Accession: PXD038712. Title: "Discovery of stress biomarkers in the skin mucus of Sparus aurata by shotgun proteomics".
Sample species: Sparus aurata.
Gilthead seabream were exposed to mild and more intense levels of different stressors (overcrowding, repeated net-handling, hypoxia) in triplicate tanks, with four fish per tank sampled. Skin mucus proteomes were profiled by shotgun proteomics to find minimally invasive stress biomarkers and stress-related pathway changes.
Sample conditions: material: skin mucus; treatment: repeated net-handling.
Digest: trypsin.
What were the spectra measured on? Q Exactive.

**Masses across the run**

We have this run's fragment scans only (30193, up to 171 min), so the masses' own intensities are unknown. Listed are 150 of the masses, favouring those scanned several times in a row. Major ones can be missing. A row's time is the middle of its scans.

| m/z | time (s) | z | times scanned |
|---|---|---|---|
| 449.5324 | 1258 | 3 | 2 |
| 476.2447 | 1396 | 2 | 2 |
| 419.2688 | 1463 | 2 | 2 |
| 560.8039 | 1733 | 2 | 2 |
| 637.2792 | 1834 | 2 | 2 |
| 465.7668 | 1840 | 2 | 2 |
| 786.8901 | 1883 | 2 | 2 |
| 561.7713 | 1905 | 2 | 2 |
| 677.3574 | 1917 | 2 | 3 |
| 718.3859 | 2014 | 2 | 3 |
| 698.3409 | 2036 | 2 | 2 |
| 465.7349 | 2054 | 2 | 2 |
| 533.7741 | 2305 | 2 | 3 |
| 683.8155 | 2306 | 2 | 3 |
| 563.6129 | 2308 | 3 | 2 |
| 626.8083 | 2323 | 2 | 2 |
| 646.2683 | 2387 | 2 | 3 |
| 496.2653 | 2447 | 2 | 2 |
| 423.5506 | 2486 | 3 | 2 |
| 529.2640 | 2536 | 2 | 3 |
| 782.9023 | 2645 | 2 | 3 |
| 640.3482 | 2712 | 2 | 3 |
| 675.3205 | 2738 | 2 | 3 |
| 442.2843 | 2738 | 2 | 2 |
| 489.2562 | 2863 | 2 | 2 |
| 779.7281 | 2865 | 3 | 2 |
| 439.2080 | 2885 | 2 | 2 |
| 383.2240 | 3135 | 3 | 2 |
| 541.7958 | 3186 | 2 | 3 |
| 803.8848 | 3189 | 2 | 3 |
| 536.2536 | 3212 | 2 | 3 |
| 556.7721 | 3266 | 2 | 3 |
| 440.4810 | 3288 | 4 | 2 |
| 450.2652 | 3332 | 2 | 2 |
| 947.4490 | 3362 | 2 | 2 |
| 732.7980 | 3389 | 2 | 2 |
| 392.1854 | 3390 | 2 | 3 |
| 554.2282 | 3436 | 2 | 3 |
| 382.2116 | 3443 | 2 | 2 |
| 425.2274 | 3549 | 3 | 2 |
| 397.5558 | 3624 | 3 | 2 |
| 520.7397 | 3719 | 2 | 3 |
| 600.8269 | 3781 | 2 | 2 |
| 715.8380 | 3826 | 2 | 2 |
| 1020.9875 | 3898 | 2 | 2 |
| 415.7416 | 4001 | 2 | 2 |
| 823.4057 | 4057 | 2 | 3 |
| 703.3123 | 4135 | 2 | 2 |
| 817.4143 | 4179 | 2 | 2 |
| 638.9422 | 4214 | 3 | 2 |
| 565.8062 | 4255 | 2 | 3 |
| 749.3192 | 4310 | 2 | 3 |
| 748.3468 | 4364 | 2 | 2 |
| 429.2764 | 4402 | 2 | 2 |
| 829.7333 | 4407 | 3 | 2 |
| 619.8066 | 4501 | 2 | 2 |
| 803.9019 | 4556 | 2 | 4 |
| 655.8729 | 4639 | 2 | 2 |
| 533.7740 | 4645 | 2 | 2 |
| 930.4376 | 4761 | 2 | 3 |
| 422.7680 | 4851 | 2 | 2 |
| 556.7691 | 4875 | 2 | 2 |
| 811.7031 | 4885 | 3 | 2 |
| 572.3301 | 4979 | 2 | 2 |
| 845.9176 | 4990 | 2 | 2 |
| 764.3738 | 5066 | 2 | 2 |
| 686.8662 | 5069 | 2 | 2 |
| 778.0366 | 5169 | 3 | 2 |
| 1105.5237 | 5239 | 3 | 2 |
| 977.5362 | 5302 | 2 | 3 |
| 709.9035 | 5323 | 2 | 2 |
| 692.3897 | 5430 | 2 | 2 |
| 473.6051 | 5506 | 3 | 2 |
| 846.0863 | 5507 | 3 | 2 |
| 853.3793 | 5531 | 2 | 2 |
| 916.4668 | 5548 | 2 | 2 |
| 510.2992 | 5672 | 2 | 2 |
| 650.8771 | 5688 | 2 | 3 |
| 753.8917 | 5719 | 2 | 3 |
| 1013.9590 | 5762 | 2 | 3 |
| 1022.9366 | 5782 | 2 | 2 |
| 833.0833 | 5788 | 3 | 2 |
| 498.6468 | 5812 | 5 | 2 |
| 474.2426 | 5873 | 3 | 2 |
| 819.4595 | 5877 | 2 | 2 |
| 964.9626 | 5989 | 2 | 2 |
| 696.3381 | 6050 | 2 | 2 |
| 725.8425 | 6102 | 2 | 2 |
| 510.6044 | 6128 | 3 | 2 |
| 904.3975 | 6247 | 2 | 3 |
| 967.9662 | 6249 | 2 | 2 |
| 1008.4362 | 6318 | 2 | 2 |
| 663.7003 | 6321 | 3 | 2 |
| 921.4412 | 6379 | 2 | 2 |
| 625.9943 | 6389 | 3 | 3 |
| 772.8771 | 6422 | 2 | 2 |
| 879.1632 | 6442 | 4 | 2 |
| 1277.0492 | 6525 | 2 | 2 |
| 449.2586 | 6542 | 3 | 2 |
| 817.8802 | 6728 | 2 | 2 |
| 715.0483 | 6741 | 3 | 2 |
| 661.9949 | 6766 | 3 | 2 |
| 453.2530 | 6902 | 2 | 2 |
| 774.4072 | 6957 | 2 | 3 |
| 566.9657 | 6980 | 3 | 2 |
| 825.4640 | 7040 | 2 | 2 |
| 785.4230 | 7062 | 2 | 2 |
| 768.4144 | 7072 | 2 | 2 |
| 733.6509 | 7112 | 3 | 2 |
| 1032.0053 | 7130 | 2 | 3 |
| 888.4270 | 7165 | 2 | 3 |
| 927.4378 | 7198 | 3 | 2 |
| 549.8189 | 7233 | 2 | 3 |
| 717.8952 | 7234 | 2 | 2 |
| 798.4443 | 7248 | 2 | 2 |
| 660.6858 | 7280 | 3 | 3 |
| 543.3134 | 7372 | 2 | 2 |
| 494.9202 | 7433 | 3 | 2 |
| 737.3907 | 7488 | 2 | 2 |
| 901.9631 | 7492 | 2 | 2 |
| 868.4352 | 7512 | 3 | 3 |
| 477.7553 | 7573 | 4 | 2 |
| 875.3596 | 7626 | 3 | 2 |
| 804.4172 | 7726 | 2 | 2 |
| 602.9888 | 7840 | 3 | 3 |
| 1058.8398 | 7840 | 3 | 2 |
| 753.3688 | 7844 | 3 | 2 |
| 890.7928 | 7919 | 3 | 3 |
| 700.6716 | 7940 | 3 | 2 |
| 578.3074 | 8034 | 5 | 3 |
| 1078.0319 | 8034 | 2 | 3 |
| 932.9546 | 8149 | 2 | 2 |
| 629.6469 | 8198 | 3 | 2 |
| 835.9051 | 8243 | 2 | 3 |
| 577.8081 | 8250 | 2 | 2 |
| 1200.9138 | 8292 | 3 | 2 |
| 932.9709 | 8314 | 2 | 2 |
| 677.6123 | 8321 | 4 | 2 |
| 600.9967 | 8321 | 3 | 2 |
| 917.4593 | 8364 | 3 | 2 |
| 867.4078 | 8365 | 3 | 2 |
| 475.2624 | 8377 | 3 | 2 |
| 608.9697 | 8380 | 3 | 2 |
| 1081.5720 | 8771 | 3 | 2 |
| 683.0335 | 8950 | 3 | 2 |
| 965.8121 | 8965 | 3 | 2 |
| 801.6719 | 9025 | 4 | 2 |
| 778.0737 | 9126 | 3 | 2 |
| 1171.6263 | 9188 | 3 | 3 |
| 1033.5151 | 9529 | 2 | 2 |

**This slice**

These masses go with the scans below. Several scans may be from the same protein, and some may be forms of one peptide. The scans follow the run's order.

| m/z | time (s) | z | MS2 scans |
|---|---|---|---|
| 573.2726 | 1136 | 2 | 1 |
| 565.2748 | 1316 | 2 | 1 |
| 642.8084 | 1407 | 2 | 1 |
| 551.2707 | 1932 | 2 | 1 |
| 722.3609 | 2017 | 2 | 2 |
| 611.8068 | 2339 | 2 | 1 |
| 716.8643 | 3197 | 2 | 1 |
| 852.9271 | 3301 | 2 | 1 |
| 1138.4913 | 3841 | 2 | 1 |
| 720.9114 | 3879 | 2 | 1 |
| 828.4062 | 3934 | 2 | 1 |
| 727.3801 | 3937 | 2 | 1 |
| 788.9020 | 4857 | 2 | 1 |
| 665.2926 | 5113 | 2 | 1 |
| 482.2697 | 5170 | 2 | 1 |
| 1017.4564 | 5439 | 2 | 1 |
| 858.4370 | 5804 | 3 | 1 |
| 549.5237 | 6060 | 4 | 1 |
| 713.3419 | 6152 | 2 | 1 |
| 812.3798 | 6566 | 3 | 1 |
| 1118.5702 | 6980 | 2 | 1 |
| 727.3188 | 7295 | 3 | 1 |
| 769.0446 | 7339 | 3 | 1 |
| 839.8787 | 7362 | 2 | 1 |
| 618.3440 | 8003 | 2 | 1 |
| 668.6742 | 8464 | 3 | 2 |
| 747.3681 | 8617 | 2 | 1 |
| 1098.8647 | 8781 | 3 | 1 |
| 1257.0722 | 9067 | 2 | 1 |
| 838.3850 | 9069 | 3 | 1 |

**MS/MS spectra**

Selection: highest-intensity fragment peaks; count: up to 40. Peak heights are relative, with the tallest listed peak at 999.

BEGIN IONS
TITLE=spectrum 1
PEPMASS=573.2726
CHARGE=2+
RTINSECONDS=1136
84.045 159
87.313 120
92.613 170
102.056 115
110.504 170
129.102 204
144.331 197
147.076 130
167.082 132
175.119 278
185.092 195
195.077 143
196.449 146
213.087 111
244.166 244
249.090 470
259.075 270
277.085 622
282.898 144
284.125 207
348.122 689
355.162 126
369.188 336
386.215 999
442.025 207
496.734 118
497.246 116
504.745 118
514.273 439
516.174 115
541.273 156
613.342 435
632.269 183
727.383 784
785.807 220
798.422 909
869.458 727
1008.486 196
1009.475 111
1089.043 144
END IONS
What each peak is:
84.045: E-H2O immonium
102.056: E immonium
175.119: y1
213.087: b2-CH4SO
249.090: a2
259.075: b2-H2O
277.085: b2
284.125: b3-CH4SO
348.122: b3
355.162: b4-CH4SO
369.188: y3-NH3
386.215: y3
497.246: y4-NH3
514.273: y4
516.174: b5-NH3
541.273: parent-CH4SO^2+
613.342: y5
632.269: b6
727.383: y6
798.422: y7
869.458: y8
Possible sequences:
* M[Oxidation]EAANVQPNR (99%)
Protein: Leucine rich pentatricopeptide repeat containing (LRPPRC, A0A671YBL8)

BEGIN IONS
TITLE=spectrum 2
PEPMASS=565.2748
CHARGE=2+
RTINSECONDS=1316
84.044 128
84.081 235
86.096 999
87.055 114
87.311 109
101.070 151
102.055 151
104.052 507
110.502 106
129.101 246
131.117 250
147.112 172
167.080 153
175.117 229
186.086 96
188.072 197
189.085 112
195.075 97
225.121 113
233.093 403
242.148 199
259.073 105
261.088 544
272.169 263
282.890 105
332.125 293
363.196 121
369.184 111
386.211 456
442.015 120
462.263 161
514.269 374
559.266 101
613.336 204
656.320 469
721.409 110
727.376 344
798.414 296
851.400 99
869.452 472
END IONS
Relative to scan 1, the neutral mass is about 16.00 Da lighter. Shared peaks include that scan's y1, y3, y4, y5, y6, y7 and y8. Moved by the same mass: that scan's b2 to 261.088, b3 to 332.125.
What each peak is:
84.044: E-H2O immonium
87.055: N immonium
101.070: Q immonium
102.055: E immonium
104.052: M immonium
175.117: y1
186.086: internal AN
233.093: a2
261.088: b2
332.125: b3
369.184: y3-NH3
386.211: y3
514.269: y4
613.336: y5
727.376: y6
798.414: y7
869.452: y8
Possible sequences:
* MEAANVQPNR (99%)
Protein: Leucine rich pentatricopeptide repeat containing (LRPPRC, A0A671YBL8)

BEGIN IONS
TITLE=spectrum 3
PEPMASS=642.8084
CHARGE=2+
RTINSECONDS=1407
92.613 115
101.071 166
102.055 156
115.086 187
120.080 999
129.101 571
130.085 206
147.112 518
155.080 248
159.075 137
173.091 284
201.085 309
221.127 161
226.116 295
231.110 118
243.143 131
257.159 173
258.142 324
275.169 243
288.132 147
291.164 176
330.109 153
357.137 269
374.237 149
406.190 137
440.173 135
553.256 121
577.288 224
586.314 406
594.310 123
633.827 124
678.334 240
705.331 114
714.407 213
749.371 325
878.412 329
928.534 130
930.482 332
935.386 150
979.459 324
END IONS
What each peak is:
101.071: Q immonium
102.055: E immonium
120.080: F immonium
129.101: y1-H2O
130.085: y1-NH3
147.112: y1
155.080: internal AT-H2O
159.075: b2
173.091: internal AT
201.085: internal EA
257.159: y2-H2O
258.142: y2-NH3
275.169: y2
288.132: b3-H2O
577.288: y5
678.334: y6
749.371: y7
878.412: y8
979.459: y9
Possible sequences:
* ASFTEATSNTQK (99%)
Protein: Double-stranded RNA-binding protein Staufen homolog 2 (STAU2, A0A671XKQ2)

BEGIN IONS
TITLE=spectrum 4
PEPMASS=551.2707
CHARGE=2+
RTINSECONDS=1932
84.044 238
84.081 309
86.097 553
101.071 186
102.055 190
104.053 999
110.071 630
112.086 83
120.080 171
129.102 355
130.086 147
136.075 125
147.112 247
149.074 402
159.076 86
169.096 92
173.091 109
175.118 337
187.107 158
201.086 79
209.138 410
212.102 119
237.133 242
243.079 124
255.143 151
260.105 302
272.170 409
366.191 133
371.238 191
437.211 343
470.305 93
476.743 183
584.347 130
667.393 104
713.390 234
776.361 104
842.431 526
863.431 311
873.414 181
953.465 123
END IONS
What each peak is:
84.044: E-H2O immonium
101.071: Q immonium
102.055: E immonium
104.053: M immonium
112.086: R-NH3 immonium
175.118: y1
243.079: b2-NH3
255.143: y2-NH3
260.105: b2
272.170: y2
371.238: y3
470.305: y4
476.743: y8-H2O^2+
584.347: y5
713.390: y6
842.431: y7
953.465: y8-NH3
Possible sequences:
* MQEENVVPR (99%)
Protein: Leucine rich pentatricopeptide repeat containing (LRPPRC, A0A671YBL8)

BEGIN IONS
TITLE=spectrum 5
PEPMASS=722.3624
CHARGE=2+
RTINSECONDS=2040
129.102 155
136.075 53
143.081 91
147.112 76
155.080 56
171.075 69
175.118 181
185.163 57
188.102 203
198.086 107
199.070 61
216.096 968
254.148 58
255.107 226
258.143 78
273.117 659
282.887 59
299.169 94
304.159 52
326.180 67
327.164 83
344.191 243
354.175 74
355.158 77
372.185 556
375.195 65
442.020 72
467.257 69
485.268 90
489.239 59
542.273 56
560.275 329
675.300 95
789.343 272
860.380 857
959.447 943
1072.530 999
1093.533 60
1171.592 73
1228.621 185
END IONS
What each peak is:
175.118: y1
188.102: a2
198.086: b2-H2O
199.070: b2-NH3
216.096: b2
255.107: b3-H2O
258.143: internal TGV
273.117: b3
304.159: y2
344.191: a4
354.175: b4-H2O
355.158: b4-NH3
372.185: b4
375.195: y3
467.257: b5-H2O
485.268: b5
489.239: y4
560.275: y5
675.300: y6
789.343: y7
860.380: y8
959.447: y9
1072.530: y10
1171.592: y11
1228.621: y12
Possible sequences:
* NTGVIVANDANAER (99%)
Protein: NOP2 nucleolar protein homolog (yeast) (NOP2, A0A671WIP9)

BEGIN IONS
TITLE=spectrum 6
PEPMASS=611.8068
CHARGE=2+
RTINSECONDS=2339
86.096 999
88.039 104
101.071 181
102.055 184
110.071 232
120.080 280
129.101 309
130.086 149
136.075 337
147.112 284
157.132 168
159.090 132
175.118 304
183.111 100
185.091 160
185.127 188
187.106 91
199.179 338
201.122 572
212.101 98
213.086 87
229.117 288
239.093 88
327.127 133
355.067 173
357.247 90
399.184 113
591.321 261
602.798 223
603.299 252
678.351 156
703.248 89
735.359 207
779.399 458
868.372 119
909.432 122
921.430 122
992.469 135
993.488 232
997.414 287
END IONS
What each peak is:
88.039: D immonium
101.071: a1
136.075: Y immonium
175.118: y1
212.101: b2-H2O
213.086: b2-NH3
327.127: b3-H2O
591.321: y5
602.798: parent-H2O^2+
603.299: parent-H2O^2+ iso1
678.351: y6
779.399: y7
993.488: y9
Possible sequences:
* QTDVTSPYVGR (99%)
Protein: a variant or close relative of Ig-like domain-containing protein (LOC115579705, A0A671WZ22)

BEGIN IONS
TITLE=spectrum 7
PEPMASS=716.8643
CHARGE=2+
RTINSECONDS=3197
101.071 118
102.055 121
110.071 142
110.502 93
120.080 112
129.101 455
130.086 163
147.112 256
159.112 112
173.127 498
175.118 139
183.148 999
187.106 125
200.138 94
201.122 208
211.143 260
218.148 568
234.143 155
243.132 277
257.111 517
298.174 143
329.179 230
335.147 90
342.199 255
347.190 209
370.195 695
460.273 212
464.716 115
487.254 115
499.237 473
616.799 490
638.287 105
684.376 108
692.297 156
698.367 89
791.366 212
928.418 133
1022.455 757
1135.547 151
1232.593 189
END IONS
What each peak is:
102.055: E immonium
129.101: y1-H2O
130.086: y1-NH3
147.112: y1
173.127: a2
201.122: b2
234.143: y2
298.174: b3
616.799: y11^2+
1022.455: y9
1135.547: y10
1232.593: y11
Possible sequences:
* SIPISEENTDLSK (90%)
Protein: Desmoglein-2-like (LOC115592030, A0A671UXE2)

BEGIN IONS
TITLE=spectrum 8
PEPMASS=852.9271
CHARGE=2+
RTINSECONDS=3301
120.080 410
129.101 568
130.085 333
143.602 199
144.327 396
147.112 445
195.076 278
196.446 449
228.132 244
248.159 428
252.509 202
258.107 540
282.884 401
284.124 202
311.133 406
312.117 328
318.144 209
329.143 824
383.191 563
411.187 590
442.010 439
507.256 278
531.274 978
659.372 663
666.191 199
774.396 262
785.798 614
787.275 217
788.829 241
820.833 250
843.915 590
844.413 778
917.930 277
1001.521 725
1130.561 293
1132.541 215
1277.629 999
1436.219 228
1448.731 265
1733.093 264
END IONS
What each peak is:
120.080: F immonium
129.101: y1-H2O
130.085: y1-NH3
147.112: y1
228.132: internal NL
248.159: y2
258.107: b2
284.124: internal PGE
311.133: b3-H2O
312.117: b3-NH3
329.143: b3
411.187: b4-NH3
531.274: y5
659.372: y6
774.396: y7
843.915: parent-H2O^2+
844.413: parent-NH3^2+
1001.521: y9
1130.561: y10
1277.629: y11
Possible sequences:
* QEAVFENLDKPGETK (99%)
Protein: Sulfide:quinone oxidoreductase, mitochondrial (SQOR, A0A671WFM4)

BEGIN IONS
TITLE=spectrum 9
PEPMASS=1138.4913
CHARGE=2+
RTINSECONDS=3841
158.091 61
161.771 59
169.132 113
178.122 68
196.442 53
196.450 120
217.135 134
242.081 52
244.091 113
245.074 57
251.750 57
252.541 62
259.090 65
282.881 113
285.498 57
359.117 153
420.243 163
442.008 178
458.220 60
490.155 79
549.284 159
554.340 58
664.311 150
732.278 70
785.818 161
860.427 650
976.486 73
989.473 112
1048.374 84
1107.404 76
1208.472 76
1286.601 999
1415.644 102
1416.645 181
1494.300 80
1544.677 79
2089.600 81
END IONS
What each peak is:
217.135: a2
244.091: internal DQ
245.074: internal DE
259.090: internal EE
359.117: internal DQD
420.243: y4
490.155: internal MDQD
549.284: y5
664.311: y6
732.278: b6
860.427: y8
989.473: y9
1286.601: y12
1415.644: y13
1544.677: y14
Possible sequences:
* LMDQDEEEPEAEPVDESSVK (90%)
Protein: Catenin, beta like 1 (CTNNBL1, A0A671YJV9)

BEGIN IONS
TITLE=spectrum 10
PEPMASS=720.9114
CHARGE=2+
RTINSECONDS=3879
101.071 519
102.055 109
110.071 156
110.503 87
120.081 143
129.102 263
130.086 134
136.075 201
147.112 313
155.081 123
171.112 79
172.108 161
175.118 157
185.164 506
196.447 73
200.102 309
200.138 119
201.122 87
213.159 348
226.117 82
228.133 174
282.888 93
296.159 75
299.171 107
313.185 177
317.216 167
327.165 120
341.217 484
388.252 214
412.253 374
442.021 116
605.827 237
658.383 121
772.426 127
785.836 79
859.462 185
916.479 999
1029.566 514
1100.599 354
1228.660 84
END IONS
What each peak is:
101.071: Q immonium
129.102: y1-H2O
130.086: y1-NH3
147.112: y1
171.112: internal LG
172.108: internal QA-CO
185.164: a2
200.102: internal QA
200.138: internal VQ-CO
213.159: b2
228.133: internal VQ
299.171: internal VQA
313.185: internal QAL
317.216: y3
341.217: b3
388.252: y4
412.253: b4
605.827: y13-H2O^2+
658.383: y7
772.426: y8
859.462: y9
916.479: y10
1029.566: y11
1100.599: y12
1228.660: y13
Possible sequences:
* LVQALGSNGNVAGIK (99%)
Protein: Leucine rich pentatricopeptide repeat containing (LRPPRC, A0A671YBL8)

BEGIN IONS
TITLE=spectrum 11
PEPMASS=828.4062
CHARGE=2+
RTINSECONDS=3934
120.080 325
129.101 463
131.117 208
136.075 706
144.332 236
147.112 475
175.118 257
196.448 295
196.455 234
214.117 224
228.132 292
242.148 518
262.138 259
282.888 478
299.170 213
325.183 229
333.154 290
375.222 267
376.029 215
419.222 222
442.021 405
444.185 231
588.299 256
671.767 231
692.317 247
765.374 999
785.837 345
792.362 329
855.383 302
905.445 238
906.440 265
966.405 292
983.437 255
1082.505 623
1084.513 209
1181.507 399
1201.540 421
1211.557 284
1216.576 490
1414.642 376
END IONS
What each peak is:
120.080: F immonium
129.101: y1-H2O
136.075: Y immonium
147.112: y1
242.148: b2
299.170: b3
333.154: internal QGF
419.222: y4
692.317: y7
855.383: y8
966.405: y9-NH3
983.437: y9
1082.505: y10
1414.642: y13
Possible sequences:
* IQGFQVQYSDAQSGK (99%)
Protein: Double-stranded RNA-binding protein Staufen homolog 2 (STAU2, A0A671XKQ2)

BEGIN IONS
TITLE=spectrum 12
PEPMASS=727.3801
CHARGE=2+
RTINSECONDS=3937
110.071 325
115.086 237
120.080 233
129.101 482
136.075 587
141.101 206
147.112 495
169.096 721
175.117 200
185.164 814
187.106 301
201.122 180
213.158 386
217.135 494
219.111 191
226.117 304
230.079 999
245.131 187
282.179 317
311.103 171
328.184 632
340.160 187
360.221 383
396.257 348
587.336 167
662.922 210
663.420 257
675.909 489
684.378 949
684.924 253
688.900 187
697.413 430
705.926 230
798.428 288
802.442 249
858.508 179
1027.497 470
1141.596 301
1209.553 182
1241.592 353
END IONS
What each peak is:
129.101: y1-H2O
147.112: y1
185.164: a2
213.158: b2
328.184: b3
587.336: y5
798.428: y7
1027.497: y9
1241.592: y11
Possible sequences:
* VLDVNDNPPTLEK (99%)
Protein: Desmoglein-2-like (LOC115592030, A0A671UXE2)

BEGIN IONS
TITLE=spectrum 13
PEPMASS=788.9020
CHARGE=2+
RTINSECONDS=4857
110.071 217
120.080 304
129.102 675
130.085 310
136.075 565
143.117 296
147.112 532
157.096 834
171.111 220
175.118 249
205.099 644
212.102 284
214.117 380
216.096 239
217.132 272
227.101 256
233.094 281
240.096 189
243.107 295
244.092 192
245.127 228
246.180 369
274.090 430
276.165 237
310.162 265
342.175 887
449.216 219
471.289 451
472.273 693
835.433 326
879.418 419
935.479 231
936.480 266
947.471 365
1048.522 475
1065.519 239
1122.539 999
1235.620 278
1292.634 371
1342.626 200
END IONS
What each peak is:
120.080: F immonium
129.102: y1-H2O
130.085: y1-NH3
143.117: a2
147.112: y1
171.111: b2
471.289: y4
947.471: y9
1048.522: y10
1292.634: y12
Possible sequences:
* GLNPFTSSSTNPNLK (90%)
Protein: Uncharacterized protein (A0A671Y3M7)

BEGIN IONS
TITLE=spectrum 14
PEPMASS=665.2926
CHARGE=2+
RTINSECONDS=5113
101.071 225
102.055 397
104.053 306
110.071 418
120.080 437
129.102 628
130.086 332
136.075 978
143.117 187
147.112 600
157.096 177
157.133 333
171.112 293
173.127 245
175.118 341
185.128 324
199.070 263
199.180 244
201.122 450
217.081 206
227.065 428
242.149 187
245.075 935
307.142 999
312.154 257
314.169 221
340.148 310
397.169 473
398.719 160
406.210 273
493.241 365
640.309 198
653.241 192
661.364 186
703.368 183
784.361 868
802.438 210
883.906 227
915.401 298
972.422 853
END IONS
What each peak is:
102.055: a1
104.053: M immonium
120.080: F immonium
129.102: y1-H2O
130.086: y1-NH3
143.117: internal IG-CO
147.112: y1
171.112: internal IG
217.081: a2
227.065: b2-H2O
245.075: b2
307.142: y2
340.148: b3-H2O
397.169: b4-H2O
406.210: y3
493.241: y4
640.309: y5
784.361: y7
915.401: y8
972.422: y9
Possible sequences:
* EDIGMGSFSVC[Carbamidomethyl]K (99%)
Protein: Ribosomal protein S6 kinase (RPS6KA1, A0A671V8W9)

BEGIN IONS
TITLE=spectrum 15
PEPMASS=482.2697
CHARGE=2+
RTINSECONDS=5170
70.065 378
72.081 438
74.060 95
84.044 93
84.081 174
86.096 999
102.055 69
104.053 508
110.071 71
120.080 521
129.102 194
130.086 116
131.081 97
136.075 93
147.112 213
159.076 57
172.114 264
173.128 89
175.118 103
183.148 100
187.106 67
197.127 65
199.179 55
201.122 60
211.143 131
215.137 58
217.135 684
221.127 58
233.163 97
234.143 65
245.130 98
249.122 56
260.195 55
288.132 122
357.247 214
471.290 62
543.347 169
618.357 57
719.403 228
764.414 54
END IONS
What each peak is:
70.065: P immonium
74.060: T immonium
84.081: K-NH3 immonium
86.096: L/I immonium
104.053: M immonium
120.080: F immonium
129.102: y1-H2O
130.086: y1-NH3
147.112: y1
183.148: internal PI-CO
197.127: internal LT-H2O
211.143: internal PI
215.137: internal LT
217.135: a2
221.127: internal TF-CO
245.130: b2
249.122: internal TF
260.195: y2
357.247: y3
471.290: y4
618.357: y5
719.403: y6
Possible sequences:
* MLTFNPIK (99%)
Protein: Mitogen-activated protein kinase (MAPK3, A0A671UCI2)

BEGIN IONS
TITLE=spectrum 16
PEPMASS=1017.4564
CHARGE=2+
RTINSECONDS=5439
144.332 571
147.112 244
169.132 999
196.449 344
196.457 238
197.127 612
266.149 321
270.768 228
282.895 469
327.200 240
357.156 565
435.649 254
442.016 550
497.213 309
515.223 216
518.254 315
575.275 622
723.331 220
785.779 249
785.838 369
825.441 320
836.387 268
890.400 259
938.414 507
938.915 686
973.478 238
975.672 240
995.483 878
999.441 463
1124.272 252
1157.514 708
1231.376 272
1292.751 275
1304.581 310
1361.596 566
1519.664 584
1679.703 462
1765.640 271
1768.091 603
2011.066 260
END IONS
What each peak is:
147.112: y1
357.156: internal PVC[Carbamidomethyl]
497.213: b5-H2O
515.223: b5
518.254: y5
575.275: y6
836.387: y8
938.414: y18^2+
938.915: y18^2+ iso1
999.441: y9
1157.514: y11
1304.581: y12
1361.596: y13
1519.664: y15
1679.703: y16
Possible sequences:
* SAPVC[Carbamidomethyl]GTGFSAYNFGGEANK (99%)
Protein: Myeloid-specific peroxidase (mpx, A0A671YI18)

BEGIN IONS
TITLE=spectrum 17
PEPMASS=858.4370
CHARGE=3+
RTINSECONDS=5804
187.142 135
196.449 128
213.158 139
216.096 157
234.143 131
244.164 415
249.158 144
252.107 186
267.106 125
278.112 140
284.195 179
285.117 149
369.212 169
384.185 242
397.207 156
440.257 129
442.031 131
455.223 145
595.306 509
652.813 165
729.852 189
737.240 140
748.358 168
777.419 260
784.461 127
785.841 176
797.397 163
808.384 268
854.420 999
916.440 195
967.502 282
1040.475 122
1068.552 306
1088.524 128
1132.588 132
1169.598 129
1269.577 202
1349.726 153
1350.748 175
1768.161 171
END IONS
What each peak is:
216.096: b3
234.143: y2
284.195: internal LLG
285.117: b4-H2O
384.185: b5-H2O
397.207: y3
455.223: b6-H2O
595.306: y5
797.397: y7
854.420: y8
967.502: y9
1068.552: y10
1169.598: y11
Possible sequences:
* GGTSVASQSSLLGASTTTLGTTPTYSK (90%)
Protein: a variant or close relative of Desmoglein-2-like (LOC115592030, A0A671UXE2)

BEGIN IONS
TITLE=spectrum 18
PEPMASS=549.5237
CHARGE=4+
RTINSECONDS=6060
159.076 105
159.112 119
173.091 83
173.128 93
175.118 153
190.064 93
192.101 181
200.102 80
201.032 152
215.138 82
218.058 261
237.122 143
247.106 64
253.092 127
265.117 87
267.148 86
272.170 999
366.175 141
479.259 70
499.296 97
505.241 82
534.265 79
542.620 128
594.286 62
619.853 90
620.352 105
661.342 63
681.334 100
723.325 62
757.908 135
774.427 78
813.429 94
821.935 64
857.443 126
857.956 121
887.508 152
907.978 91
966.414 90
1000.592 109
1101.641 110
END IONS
What each peak is:
190.064: a2
218.058: b2
505.241: y4
619.853: y10^2+
620.352: y10^2+ iso1
661.342: y5
757.908: y12^2+
774.427: y6
813.429: y13-NH3^2+
821.935: y13^2+
887.508: y7
907.978: y15^2+
1000.592: y8
1101.641: y9
Possible sequences:
* GC[Carbamidomethyl]YTAQFEHTILLRPTC[Carbamidomethyl]K (99%)
Protein: Methionine aminopeptidase 2 (METAP2, A0A671WX45)

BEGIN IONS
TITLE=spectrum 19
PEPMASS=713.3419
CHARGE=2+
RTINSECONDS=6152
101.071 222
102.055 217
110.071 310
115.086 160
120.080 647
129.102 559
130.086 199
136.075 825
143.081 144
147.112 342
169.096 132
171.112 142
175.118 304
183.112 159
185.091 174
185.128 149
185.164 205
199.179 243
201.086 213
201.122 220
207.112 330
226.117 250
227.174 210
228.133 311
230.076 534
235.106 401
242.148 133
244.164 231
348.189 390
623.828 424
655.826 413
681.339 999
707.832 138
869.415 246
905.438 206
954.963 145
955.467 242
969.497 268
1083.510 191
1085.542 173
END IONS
What each peak is:
120.080: F immonium
129.102: y1-H2O
130.086: y1-NH3
147.112: y1
230.076: b2
655.826: y11^2+
869.415: y7
1083.510: y9
Possible sequences:
* DNIDVLC[Carbamidomethyl]NFSTK (90%)
Protein: NOP2 nucleolar protein homolog (yeast) (NOP2, A0A671WIP9)

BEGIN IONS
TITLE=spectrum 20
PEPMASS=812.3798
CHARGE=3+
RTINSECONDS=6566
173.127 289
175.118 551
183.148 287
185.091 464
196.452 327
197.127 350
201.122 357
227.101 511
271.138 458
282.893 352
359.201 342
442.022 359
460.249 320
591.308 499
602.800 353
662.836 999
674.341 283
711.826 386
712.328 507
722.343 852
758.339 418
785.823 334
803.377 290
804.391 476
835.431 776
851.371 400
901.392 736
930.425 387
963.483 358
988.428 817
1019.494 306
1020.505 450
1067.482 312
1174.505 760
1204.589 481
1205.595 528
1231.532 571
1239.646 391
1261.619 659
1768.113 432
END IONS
What each peak is:
173.127: internal IS-CO
175.118: y1
185.091: internal PS
201.122: internal IS
591.308: y5
602.800: y11^2+
722.343: y6
835.431: y7
901.392: b8
963.483: y8
988.428: b9
1020.505: y9
1174.505: b10
1204.589: y11
1205.595: y11 iso1
1231.532: b11
1261.619: y12
Possible sequences:
* VREATNDDSWGPSGQLMSEISR (90%)
Protein: Clathrin interactor 1a (clint1a, A0A671Z374)

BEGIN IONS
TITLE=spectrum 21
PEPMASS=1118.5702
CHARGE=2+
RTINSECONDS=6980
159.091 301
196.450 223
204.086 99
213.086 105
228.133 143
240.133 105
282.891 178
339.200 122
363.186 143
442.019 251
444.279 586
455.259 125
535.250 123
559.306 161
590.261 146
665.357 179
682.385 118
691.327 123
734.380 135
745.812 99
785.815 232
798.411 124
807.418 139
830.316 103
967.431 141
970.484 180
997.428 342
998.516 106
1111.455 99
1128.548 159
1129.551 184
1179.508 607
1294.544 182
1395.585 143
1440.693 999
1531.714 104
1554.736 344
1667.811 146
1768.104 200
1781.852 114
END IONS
What each peak is:
213.086: internal DP
228.133: internal LN
444.279: y4
455.259: b5
559.306: y5
665.357: b7-NH3
682.385: b7
807.418: y7
970.484: y8
1128.548: y10
1129.551: y10 iso1
1440.693: y13
1554.736: y14
1667.811: y15
1781.852: y16
Possible sequences:
* GVLNANLNPSQGTYTFDPVTK (90%)
Protein: AP-3 complex subunit mu-2 (AP3M2, A0A671Y9B6)

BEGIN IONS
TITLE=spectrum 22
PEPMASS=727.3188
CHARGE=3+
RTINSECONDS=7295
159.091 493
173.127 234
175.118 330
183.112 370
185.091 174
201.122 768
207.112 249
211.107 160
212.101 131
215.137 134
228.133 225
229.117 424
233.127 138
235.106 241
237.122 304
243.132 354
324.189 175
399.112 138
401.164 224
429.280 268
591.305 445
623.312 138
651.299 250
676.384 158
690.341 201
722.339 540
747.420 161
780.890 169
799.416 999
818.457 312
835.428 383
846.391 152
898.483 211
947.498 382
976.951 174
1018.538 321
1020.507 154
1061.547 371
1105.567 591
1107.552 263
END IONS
Relative to scan 20, this peptide measures about 255.18 Da lighter. Shared peaks include that scan's y1, y5, y6, y7 and y9.
What each peak is:
159.091: W immonium
175.118: y1
591.305: y5
722.339: y6
835.428: y7
1020.507: y9
Possible sequences:
* EATNDDSWGPSGQLMSEISR (90%)
Protein: Clathrin interactor 1a (clint1a, A0A671Z374)

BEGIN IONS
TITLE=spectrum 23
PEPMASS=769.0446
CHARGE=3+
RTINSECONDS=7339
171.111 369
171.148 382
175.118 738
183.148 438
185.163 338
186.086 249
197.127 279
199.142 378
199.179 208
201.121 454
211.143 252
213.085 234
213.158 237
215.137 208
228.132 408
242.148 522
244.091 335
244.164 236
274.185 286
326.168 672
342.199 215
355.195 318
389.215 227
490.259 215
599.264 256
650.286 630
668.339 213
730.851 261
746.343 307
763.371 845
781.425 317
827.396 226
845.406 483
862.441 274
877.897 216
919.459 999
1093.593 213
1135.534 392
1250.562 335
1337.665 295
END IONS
What each peak is:
175.118: y1
183.148: internal PL-CO
185.163: internal VL-CO
197.127: internal VP
211.143: internal PL
213.158: internal VL
228.132: b2
244.091: internal QD
274.185: y2
326.168: internal PLD
490.259: y4
599.264: internal PLDSEG
650.286: y5
730.851: y13^2+
746.343: b7
763.371: y6
827.396: b8-H2O
845.406: b8
862.441: y7
919.459: y8
1135.534: y10
1250.562: y11
Possible sequences:
* QVFQDAGVPLDSEGVLC[Carbamidomethyl]SEVR (99%)
Protein: Leucine rich pentatricopeptide repeat containing (LRPPRC, A0A671YBL8)

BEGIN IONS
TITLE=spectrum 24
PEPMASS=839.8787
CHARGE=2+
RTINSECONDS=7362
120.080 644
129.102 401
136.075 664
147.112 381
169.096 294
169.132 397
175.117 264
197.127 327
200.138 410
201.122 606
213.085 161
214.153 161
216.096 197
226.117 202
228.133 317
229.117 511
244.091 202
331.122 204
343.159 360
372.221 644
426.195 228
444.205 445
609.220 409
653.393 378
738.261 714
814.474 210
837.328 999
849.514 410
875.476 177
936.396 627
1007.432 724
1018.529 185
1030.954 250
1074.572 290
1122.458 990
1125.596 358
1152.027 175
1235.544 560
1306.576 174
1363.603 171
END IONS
What each peak is:
175.117: y1
201.122: a2
216.096: internal SGA
229.117: b2
426.195: b5-H2O
444.205: b5
609.220: y4
738.261: y5
837.328: y6
936.396: y7
1007.432: y8
1122.458: y9
1235.544: y10
1306.576: y11
1363.603: y12
Possible sequences:
* DLSGALDAVVEC[Carbamidomethyl]C[Carbamidomethyl]NR (99%)
Protein: Leucine rich pentatricopeptide repeat containing (LRPPRC, A0A671YBL8)

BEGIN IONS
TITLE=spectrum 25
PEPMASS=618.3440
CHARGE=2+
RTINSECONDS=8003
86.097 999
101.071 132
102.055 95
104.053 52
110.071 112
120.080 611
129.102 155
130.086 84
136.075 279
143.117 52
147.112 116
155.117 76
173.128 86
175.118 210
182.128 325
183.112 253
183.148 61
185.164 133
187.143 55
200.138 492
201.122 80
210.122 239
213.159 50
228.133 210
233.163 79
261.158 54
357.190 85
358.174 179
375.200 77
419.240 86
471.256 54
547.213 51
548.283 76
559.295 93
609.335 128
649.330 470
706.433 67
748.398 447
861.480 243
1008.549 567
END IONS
What each peak is:
86.097: L/I immonium
101.071: a1
102.055: E immonium
104.053: M immonium
120.080: F immonium
173.128: internal VT-CO
175.118: y1
183.112: internal VT-H2O
185.164: internal LV-CO
200.138: a2
201.122: internal VT
210.122: b2-H2O
213.159: internal LV
228.133: b2
233.163: internal FL-CO
261.158: internal FL
357.190: b3-H2O
358.174: b3-NH3
375.200: b3
419.240: y3
471.256: b4-NH3
548.283: y4
609.335: parent-H2O^2+
649.330: y5
748.398: y6
861.480: y7
1008.549: y8
Possible sequences:
* QVFLVTELMR (99%)
Protein: Ribosomal protein S6 kinase (RPS6KA1, A0A671V8W9)

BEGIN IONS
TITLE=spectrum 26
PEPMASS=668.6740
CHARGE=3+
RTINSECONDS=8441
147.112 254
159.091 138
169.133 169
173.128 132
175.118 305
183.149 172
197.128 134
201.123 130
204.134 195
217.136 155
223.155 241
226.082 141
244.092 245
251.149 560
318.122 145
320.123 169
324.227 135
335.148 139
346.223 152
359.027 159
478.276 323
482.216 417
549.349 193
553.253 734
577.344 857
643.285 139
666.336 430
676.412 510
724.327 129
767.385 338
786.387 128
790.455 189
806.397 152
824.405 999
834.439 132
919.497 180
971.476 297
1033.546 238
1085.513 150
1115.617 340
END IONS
What each peak is:
175.118: y1
223.155: a2
226.082: internal NE-H2O
244.092: internal NE
251.149: b2
318.122: y2-NH3
335.148: y2
346.223: b3-H2O
478.276: b4
482.216: y3
549.349: a5
553.253: y4
577.344: b5
666.336: y5
676.412: b6
767.385: y6
790.455: b7
806.397: y7-H2O
824.405: y7
919.497: b8
971.476: y8
1033.546: b9
1085.513: y9
Possible sequences:
* HLLNVVNENFGTLAFC[Carbamidomethyl]R (99%)
Protein: Methionine aminopeptidase 2 (METAP2, A0A671WX45)

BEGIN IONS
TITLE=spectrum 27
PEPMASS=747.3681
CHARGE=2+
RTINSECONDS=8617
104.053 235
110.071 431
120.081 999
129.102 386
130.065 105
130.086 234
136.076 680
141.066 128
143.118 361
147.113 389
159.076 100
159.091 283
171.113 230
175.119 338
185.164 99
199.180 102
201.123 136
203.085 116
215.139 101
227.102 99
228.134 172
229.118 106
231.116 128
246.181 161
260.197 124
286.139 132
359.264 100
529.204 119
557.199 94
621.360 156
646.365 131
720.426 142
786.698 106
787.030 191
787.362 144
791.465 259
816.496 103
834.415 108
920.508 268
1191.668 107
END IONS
What each peak is:
120.081: F immonium
129.102: y1-H2O
130.086: y1-NH3
141.066: b2-H2O
147.113: y1
159.076: b2
159.091: W immonium
246.181: y2
359.264: y3
557.199: b5-NH3
621.360: y5
720.426: y6
791.465: y7
920.508: y8
Possible sequences:
* GTDNWEAVFDIVK (99%)
Protein: Desmoglein-2-like (LOC115592030, A0A671UXE2)

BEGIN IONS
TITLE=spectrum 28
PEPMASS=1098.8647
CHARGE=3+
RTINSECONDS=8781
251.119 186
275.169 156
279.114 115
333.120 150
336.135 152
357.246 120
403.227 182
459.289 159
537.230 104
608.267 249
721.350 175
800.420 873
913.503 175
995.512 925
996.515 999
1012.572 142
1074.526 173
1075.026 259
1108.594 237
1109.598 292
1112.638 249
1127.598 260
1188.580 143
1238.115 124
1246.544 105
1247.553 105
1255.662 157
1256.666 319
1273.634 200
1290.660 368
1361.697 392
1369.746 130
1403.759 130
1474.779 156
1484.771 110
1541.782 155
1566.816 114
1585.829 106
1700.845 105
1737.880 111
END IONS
What each peak is:
251.119: a2
275.169: y3
279.114: b2
336.135: b3
403.227: y5
1074.526: y19^2+
1075.026: y19^2+ iso1
1112.638: y11
1188.580: y21^2+
1238.115: y22^2+
1273.634: y23^2+
1403.759: y13
1566.816: y14
Possible sequences:
* MFGAENVAVVEPSEMHYYQPIWTLVGAGAK (90%)
Protein: Sulfide:quinone oxidoreductase, mitochondrial (SQOR, A0A671WFM4)

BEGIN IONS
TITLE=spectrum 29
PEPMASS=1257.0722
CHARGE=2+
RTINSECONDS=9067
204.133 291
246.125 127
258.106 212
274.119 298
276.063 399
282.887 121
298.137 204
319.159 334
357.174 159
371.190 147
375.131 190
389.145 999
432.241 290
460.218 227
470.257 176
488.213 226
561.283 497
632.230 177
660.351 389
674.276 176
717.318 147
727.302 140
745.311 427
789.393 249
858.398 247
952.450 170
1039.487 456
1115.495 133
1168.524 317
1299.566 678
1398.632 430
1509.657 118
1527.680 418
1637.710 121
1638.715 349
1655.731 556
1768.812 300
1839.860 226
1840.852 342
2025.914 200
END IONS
What each peak is:
204.133: y2
246.125: a2
258.106: internal QE
274.119: b2
276.063: internal C[Carbamidomethyl]D
319.159: y3
357.174: internal QEV
371.190: internal IQE
375.131: internal C[Carbamidomethyl]DV
389.145: b3
432.241: y4
460.218: a4
470.257: internal IQEV
488.213: b4
561.283: y5
660.351: y6
674.276: b6
717.318: a7
727.302: b7-H2O
745.311: b7
789.393: y7
858.398: b8
952.450: y8
1039.487: y9
1115.495: b10
1168.524: y10
1299.566: y11
1398.632: y12
1509.657: y13-H2O
1527.680: y13
1637.710: y14-H2O
1638.715: y14-NH3
1655.731: y14
1768.812: y15
1839.860: y16
1840.852: y16 iso1
2025.914: y18
Possible sequences:
* LC[Carbamidomethyl]DVGEAIQEVMESYEVELDGK (99%)
Protein: Methionine aminopeptidase 2 (METAP2, A0A671WX45)

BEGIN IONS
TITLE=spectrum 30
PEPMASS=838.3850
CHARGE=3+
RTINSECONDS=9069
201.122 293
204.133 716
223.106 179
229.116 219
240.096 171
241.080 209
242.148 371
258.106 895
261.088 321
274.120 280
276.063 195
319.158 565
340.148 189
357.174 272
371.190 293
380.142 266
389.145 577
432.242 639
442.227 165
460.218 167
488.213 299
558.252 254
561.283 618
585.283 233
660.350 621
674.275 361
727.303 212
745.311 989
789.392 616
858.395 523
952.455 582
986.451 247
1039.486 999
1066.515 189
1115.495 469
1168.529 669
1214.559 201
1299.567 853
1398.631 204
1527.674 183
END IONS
The same neutral mass as scan 29, in a different charge state and at about the same time. Shared peaks include that scan's y6, y7, y8, y9, y10, y11, y12 and y13.
What each peak is:
201.122: internal EV-CO
204.133: y2
229.116: internal EV
240.096: internal QE-H2O
242.148: internal IQ
258.106: internal QE
261.088: internal ME
274.120: b2
276.063: internal C[Carbamidomethyl]D
319.158: y3
357.174: internal QEV
371.190: internal IQE
380.142: internal ESY
389.145: b3
432.242: y4
442.227: internal EAIQ
460.218: a4
488.213: b4
561.283: y5
660.350: y6
674.275: b6
727.303: b7-H2O
745.311: b7
789.392: y7
858.395: b8
952.455: y8
986.451: b9
1039.486: y9
1115.495: b10
1168.529: y10
1214.559: b11
1299.567: y11
1398.631: y12
1527.674: y13
Possible sequences:
* LC[Carbamidomethyl]DVGEAIQEVMESYEVELDGK (99%)
Protein: Methionine aminopeptidase 2 (METAP2, A0A671WX45)

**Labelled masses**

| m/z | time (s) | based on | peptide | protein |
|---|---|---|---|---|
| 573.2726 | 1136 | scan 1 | M[Oxidation]EAANVQPNR | LRPPRC |
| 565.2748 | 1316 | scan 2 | MEAANVQPNR | LRPPRC |
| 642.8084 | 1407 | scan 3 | ASFTEATSNTQK | STAU2 |
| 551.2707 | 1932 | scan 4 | MQEENVVPR | LRPPRC |
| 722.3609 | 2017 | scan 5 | NTGVIVANDANAER | NOP2 |
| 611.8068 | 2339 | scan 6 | QTDVTSPYVGR | a variant or close relative of Ig-like domain-containing protein (A0A671WZ22) |
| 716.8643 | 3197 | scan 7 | SIPISEENTDLSK | Desmoglein-2-like (A0A671UXE2) |
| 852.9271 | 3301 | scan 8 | QEAVFENLDKPGETK | SQOR |
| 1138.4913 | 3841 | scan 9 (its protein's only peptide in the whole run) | LMDQDEEEPEAEPVDESSVK | CTNNBL1 (rests on one peptide) |
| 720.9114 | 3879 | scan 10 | LVQALGSNGNVAGIK | LRPPRC |
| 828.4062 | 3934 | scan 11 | IQGFQVQYSDAQSGK | STAU2 |
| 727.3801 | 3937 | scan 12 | VLDVNDNPPTLEK | Desmoglein-2-like (A0A671UXE2) |
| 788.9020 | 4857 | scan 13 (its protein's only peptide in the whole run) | GLNPFTSSSTNPNLK | Uncharacterized protein (A0A671Y3M7) (rests on one peptide) |
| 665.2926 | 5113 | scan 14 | EDIGMGSFSVC[Carbamidomethyl]K | RPS6KA1 |
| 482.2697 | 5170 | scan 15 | MLTFNPIK | MAPK3 |
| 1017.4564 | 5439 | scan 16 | SAPVC[Carbamidomethyl]GTGFSAYNFGGEANK | mpx |
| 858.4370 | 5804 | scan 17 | GGTSVASQSSLLGASTTTLGTTPTYSK | a variant or close relative of Desmoglein-2-like (A0A671UXE2) |
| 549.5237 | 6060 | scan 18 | GC[Carbamidomethyl]YTAQFEHTILLRPTC[Carbamidomethyl]K | METAP2 |
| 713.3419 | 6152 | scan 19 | DNIDVLC[Carbamidomethyl]NFSTK | NOP2 |
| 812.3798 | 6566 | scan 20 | VREATNDDSWGPSGQLMSEISR | clint1a |
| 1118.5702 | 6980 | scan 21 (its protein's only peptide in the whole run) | GVLNANLNPSQGTYTFDPVTK | AP3M2 (rests on one peptide) |
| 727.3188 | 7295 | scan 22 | EATNDDSWGPSGQLMSEISR | clint1a |
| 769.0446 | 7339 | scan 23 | QVFQDAGVPLDSEGVLC[Carbamidomethyl]SEVR | LRPPRC |
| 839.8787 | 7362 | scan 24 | DLSGALDAVVEC[Carbamidomethyl]C[Carbamidomethyl]NR | LRPPRC |
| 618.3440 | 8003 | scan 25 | QVFLVTELMR | RPS6KA1 |
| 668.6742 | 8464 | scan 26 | HLLNVVNENFGTLAFC[Carbamidomethyl]R | METAP2 |
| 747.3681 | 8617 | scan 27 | GTDNWEAVFDIVK | Desmoglein-2-like (A0A671UXE2) |
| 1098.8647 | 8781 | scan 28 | MFGAENVAVVEPSEMHYYQPIWTLVGAGAK | SQOR |
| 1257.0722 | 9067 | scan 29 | LC[Carbamidomethyl]DVGEAIQEVMESYEVELDGK | METAP2 |
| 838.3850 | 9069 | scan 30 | LC[Carbamidomethyl]DVGEAIQEVMESYEVELDGK | METAP2 |

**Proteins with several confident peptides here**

- Scans 1, 2, 4, 10, 23 and 24: 5 peptides of Leucine rich pentatricopeptide repeat containing (LRPPRC, A0A671YBL8). These scans cover residues 209-218, 518-538, 871-885, 1015-1023 and 1189-1203 of its 1439 residues.
- Scans 3 and 11: 2 peptides of Double-stranded RNA-binding protein Staufen homolog 2 (STAU2, A0A671XKQ2). These scans cover residues 469-480 and 594-608 of its 669 residues.
- Scans 5 and 19: 2 peptides of NOP2 nucleolar protein homolog (yeast) (NOP2, A0A671WIP9). These scans cover residues 233-244 and 396-409 of its 744 residues.
- Scans 7, 12, 17 and 27: 4 peptides of Desmoglein-2-like (LOC115592030, A0A671UXE2) or of its close relatives.
- Scans 8 and 28: 2 peptides of Sulfide:quinone oxidoreductase, mitochondrial (SQOR, A0A671WFM4). These scans cover residues 123-152 and 329-343 of its 508 residues.
- Scans 14 and 25: 2 peptides of Ribosomal protein S6 kinase (RPS6KA1, A0A671V8W9). These scans cover residues 440-451 and 502-511 of its 753 residues.
- Scans 18, 26, 29 and 30: 3 peptides of Methionine aminopeptidase 2 (METAP2, A0A671WX45). These scans cover residues 315-336, 419-435 and 470-487 of its 496 residues.
- Scans 20 and 22: 2 peptides of Clathrin interactor 1a (clint1a, A0A671Z374). These scans cover residues 28-49 of its 618 residues.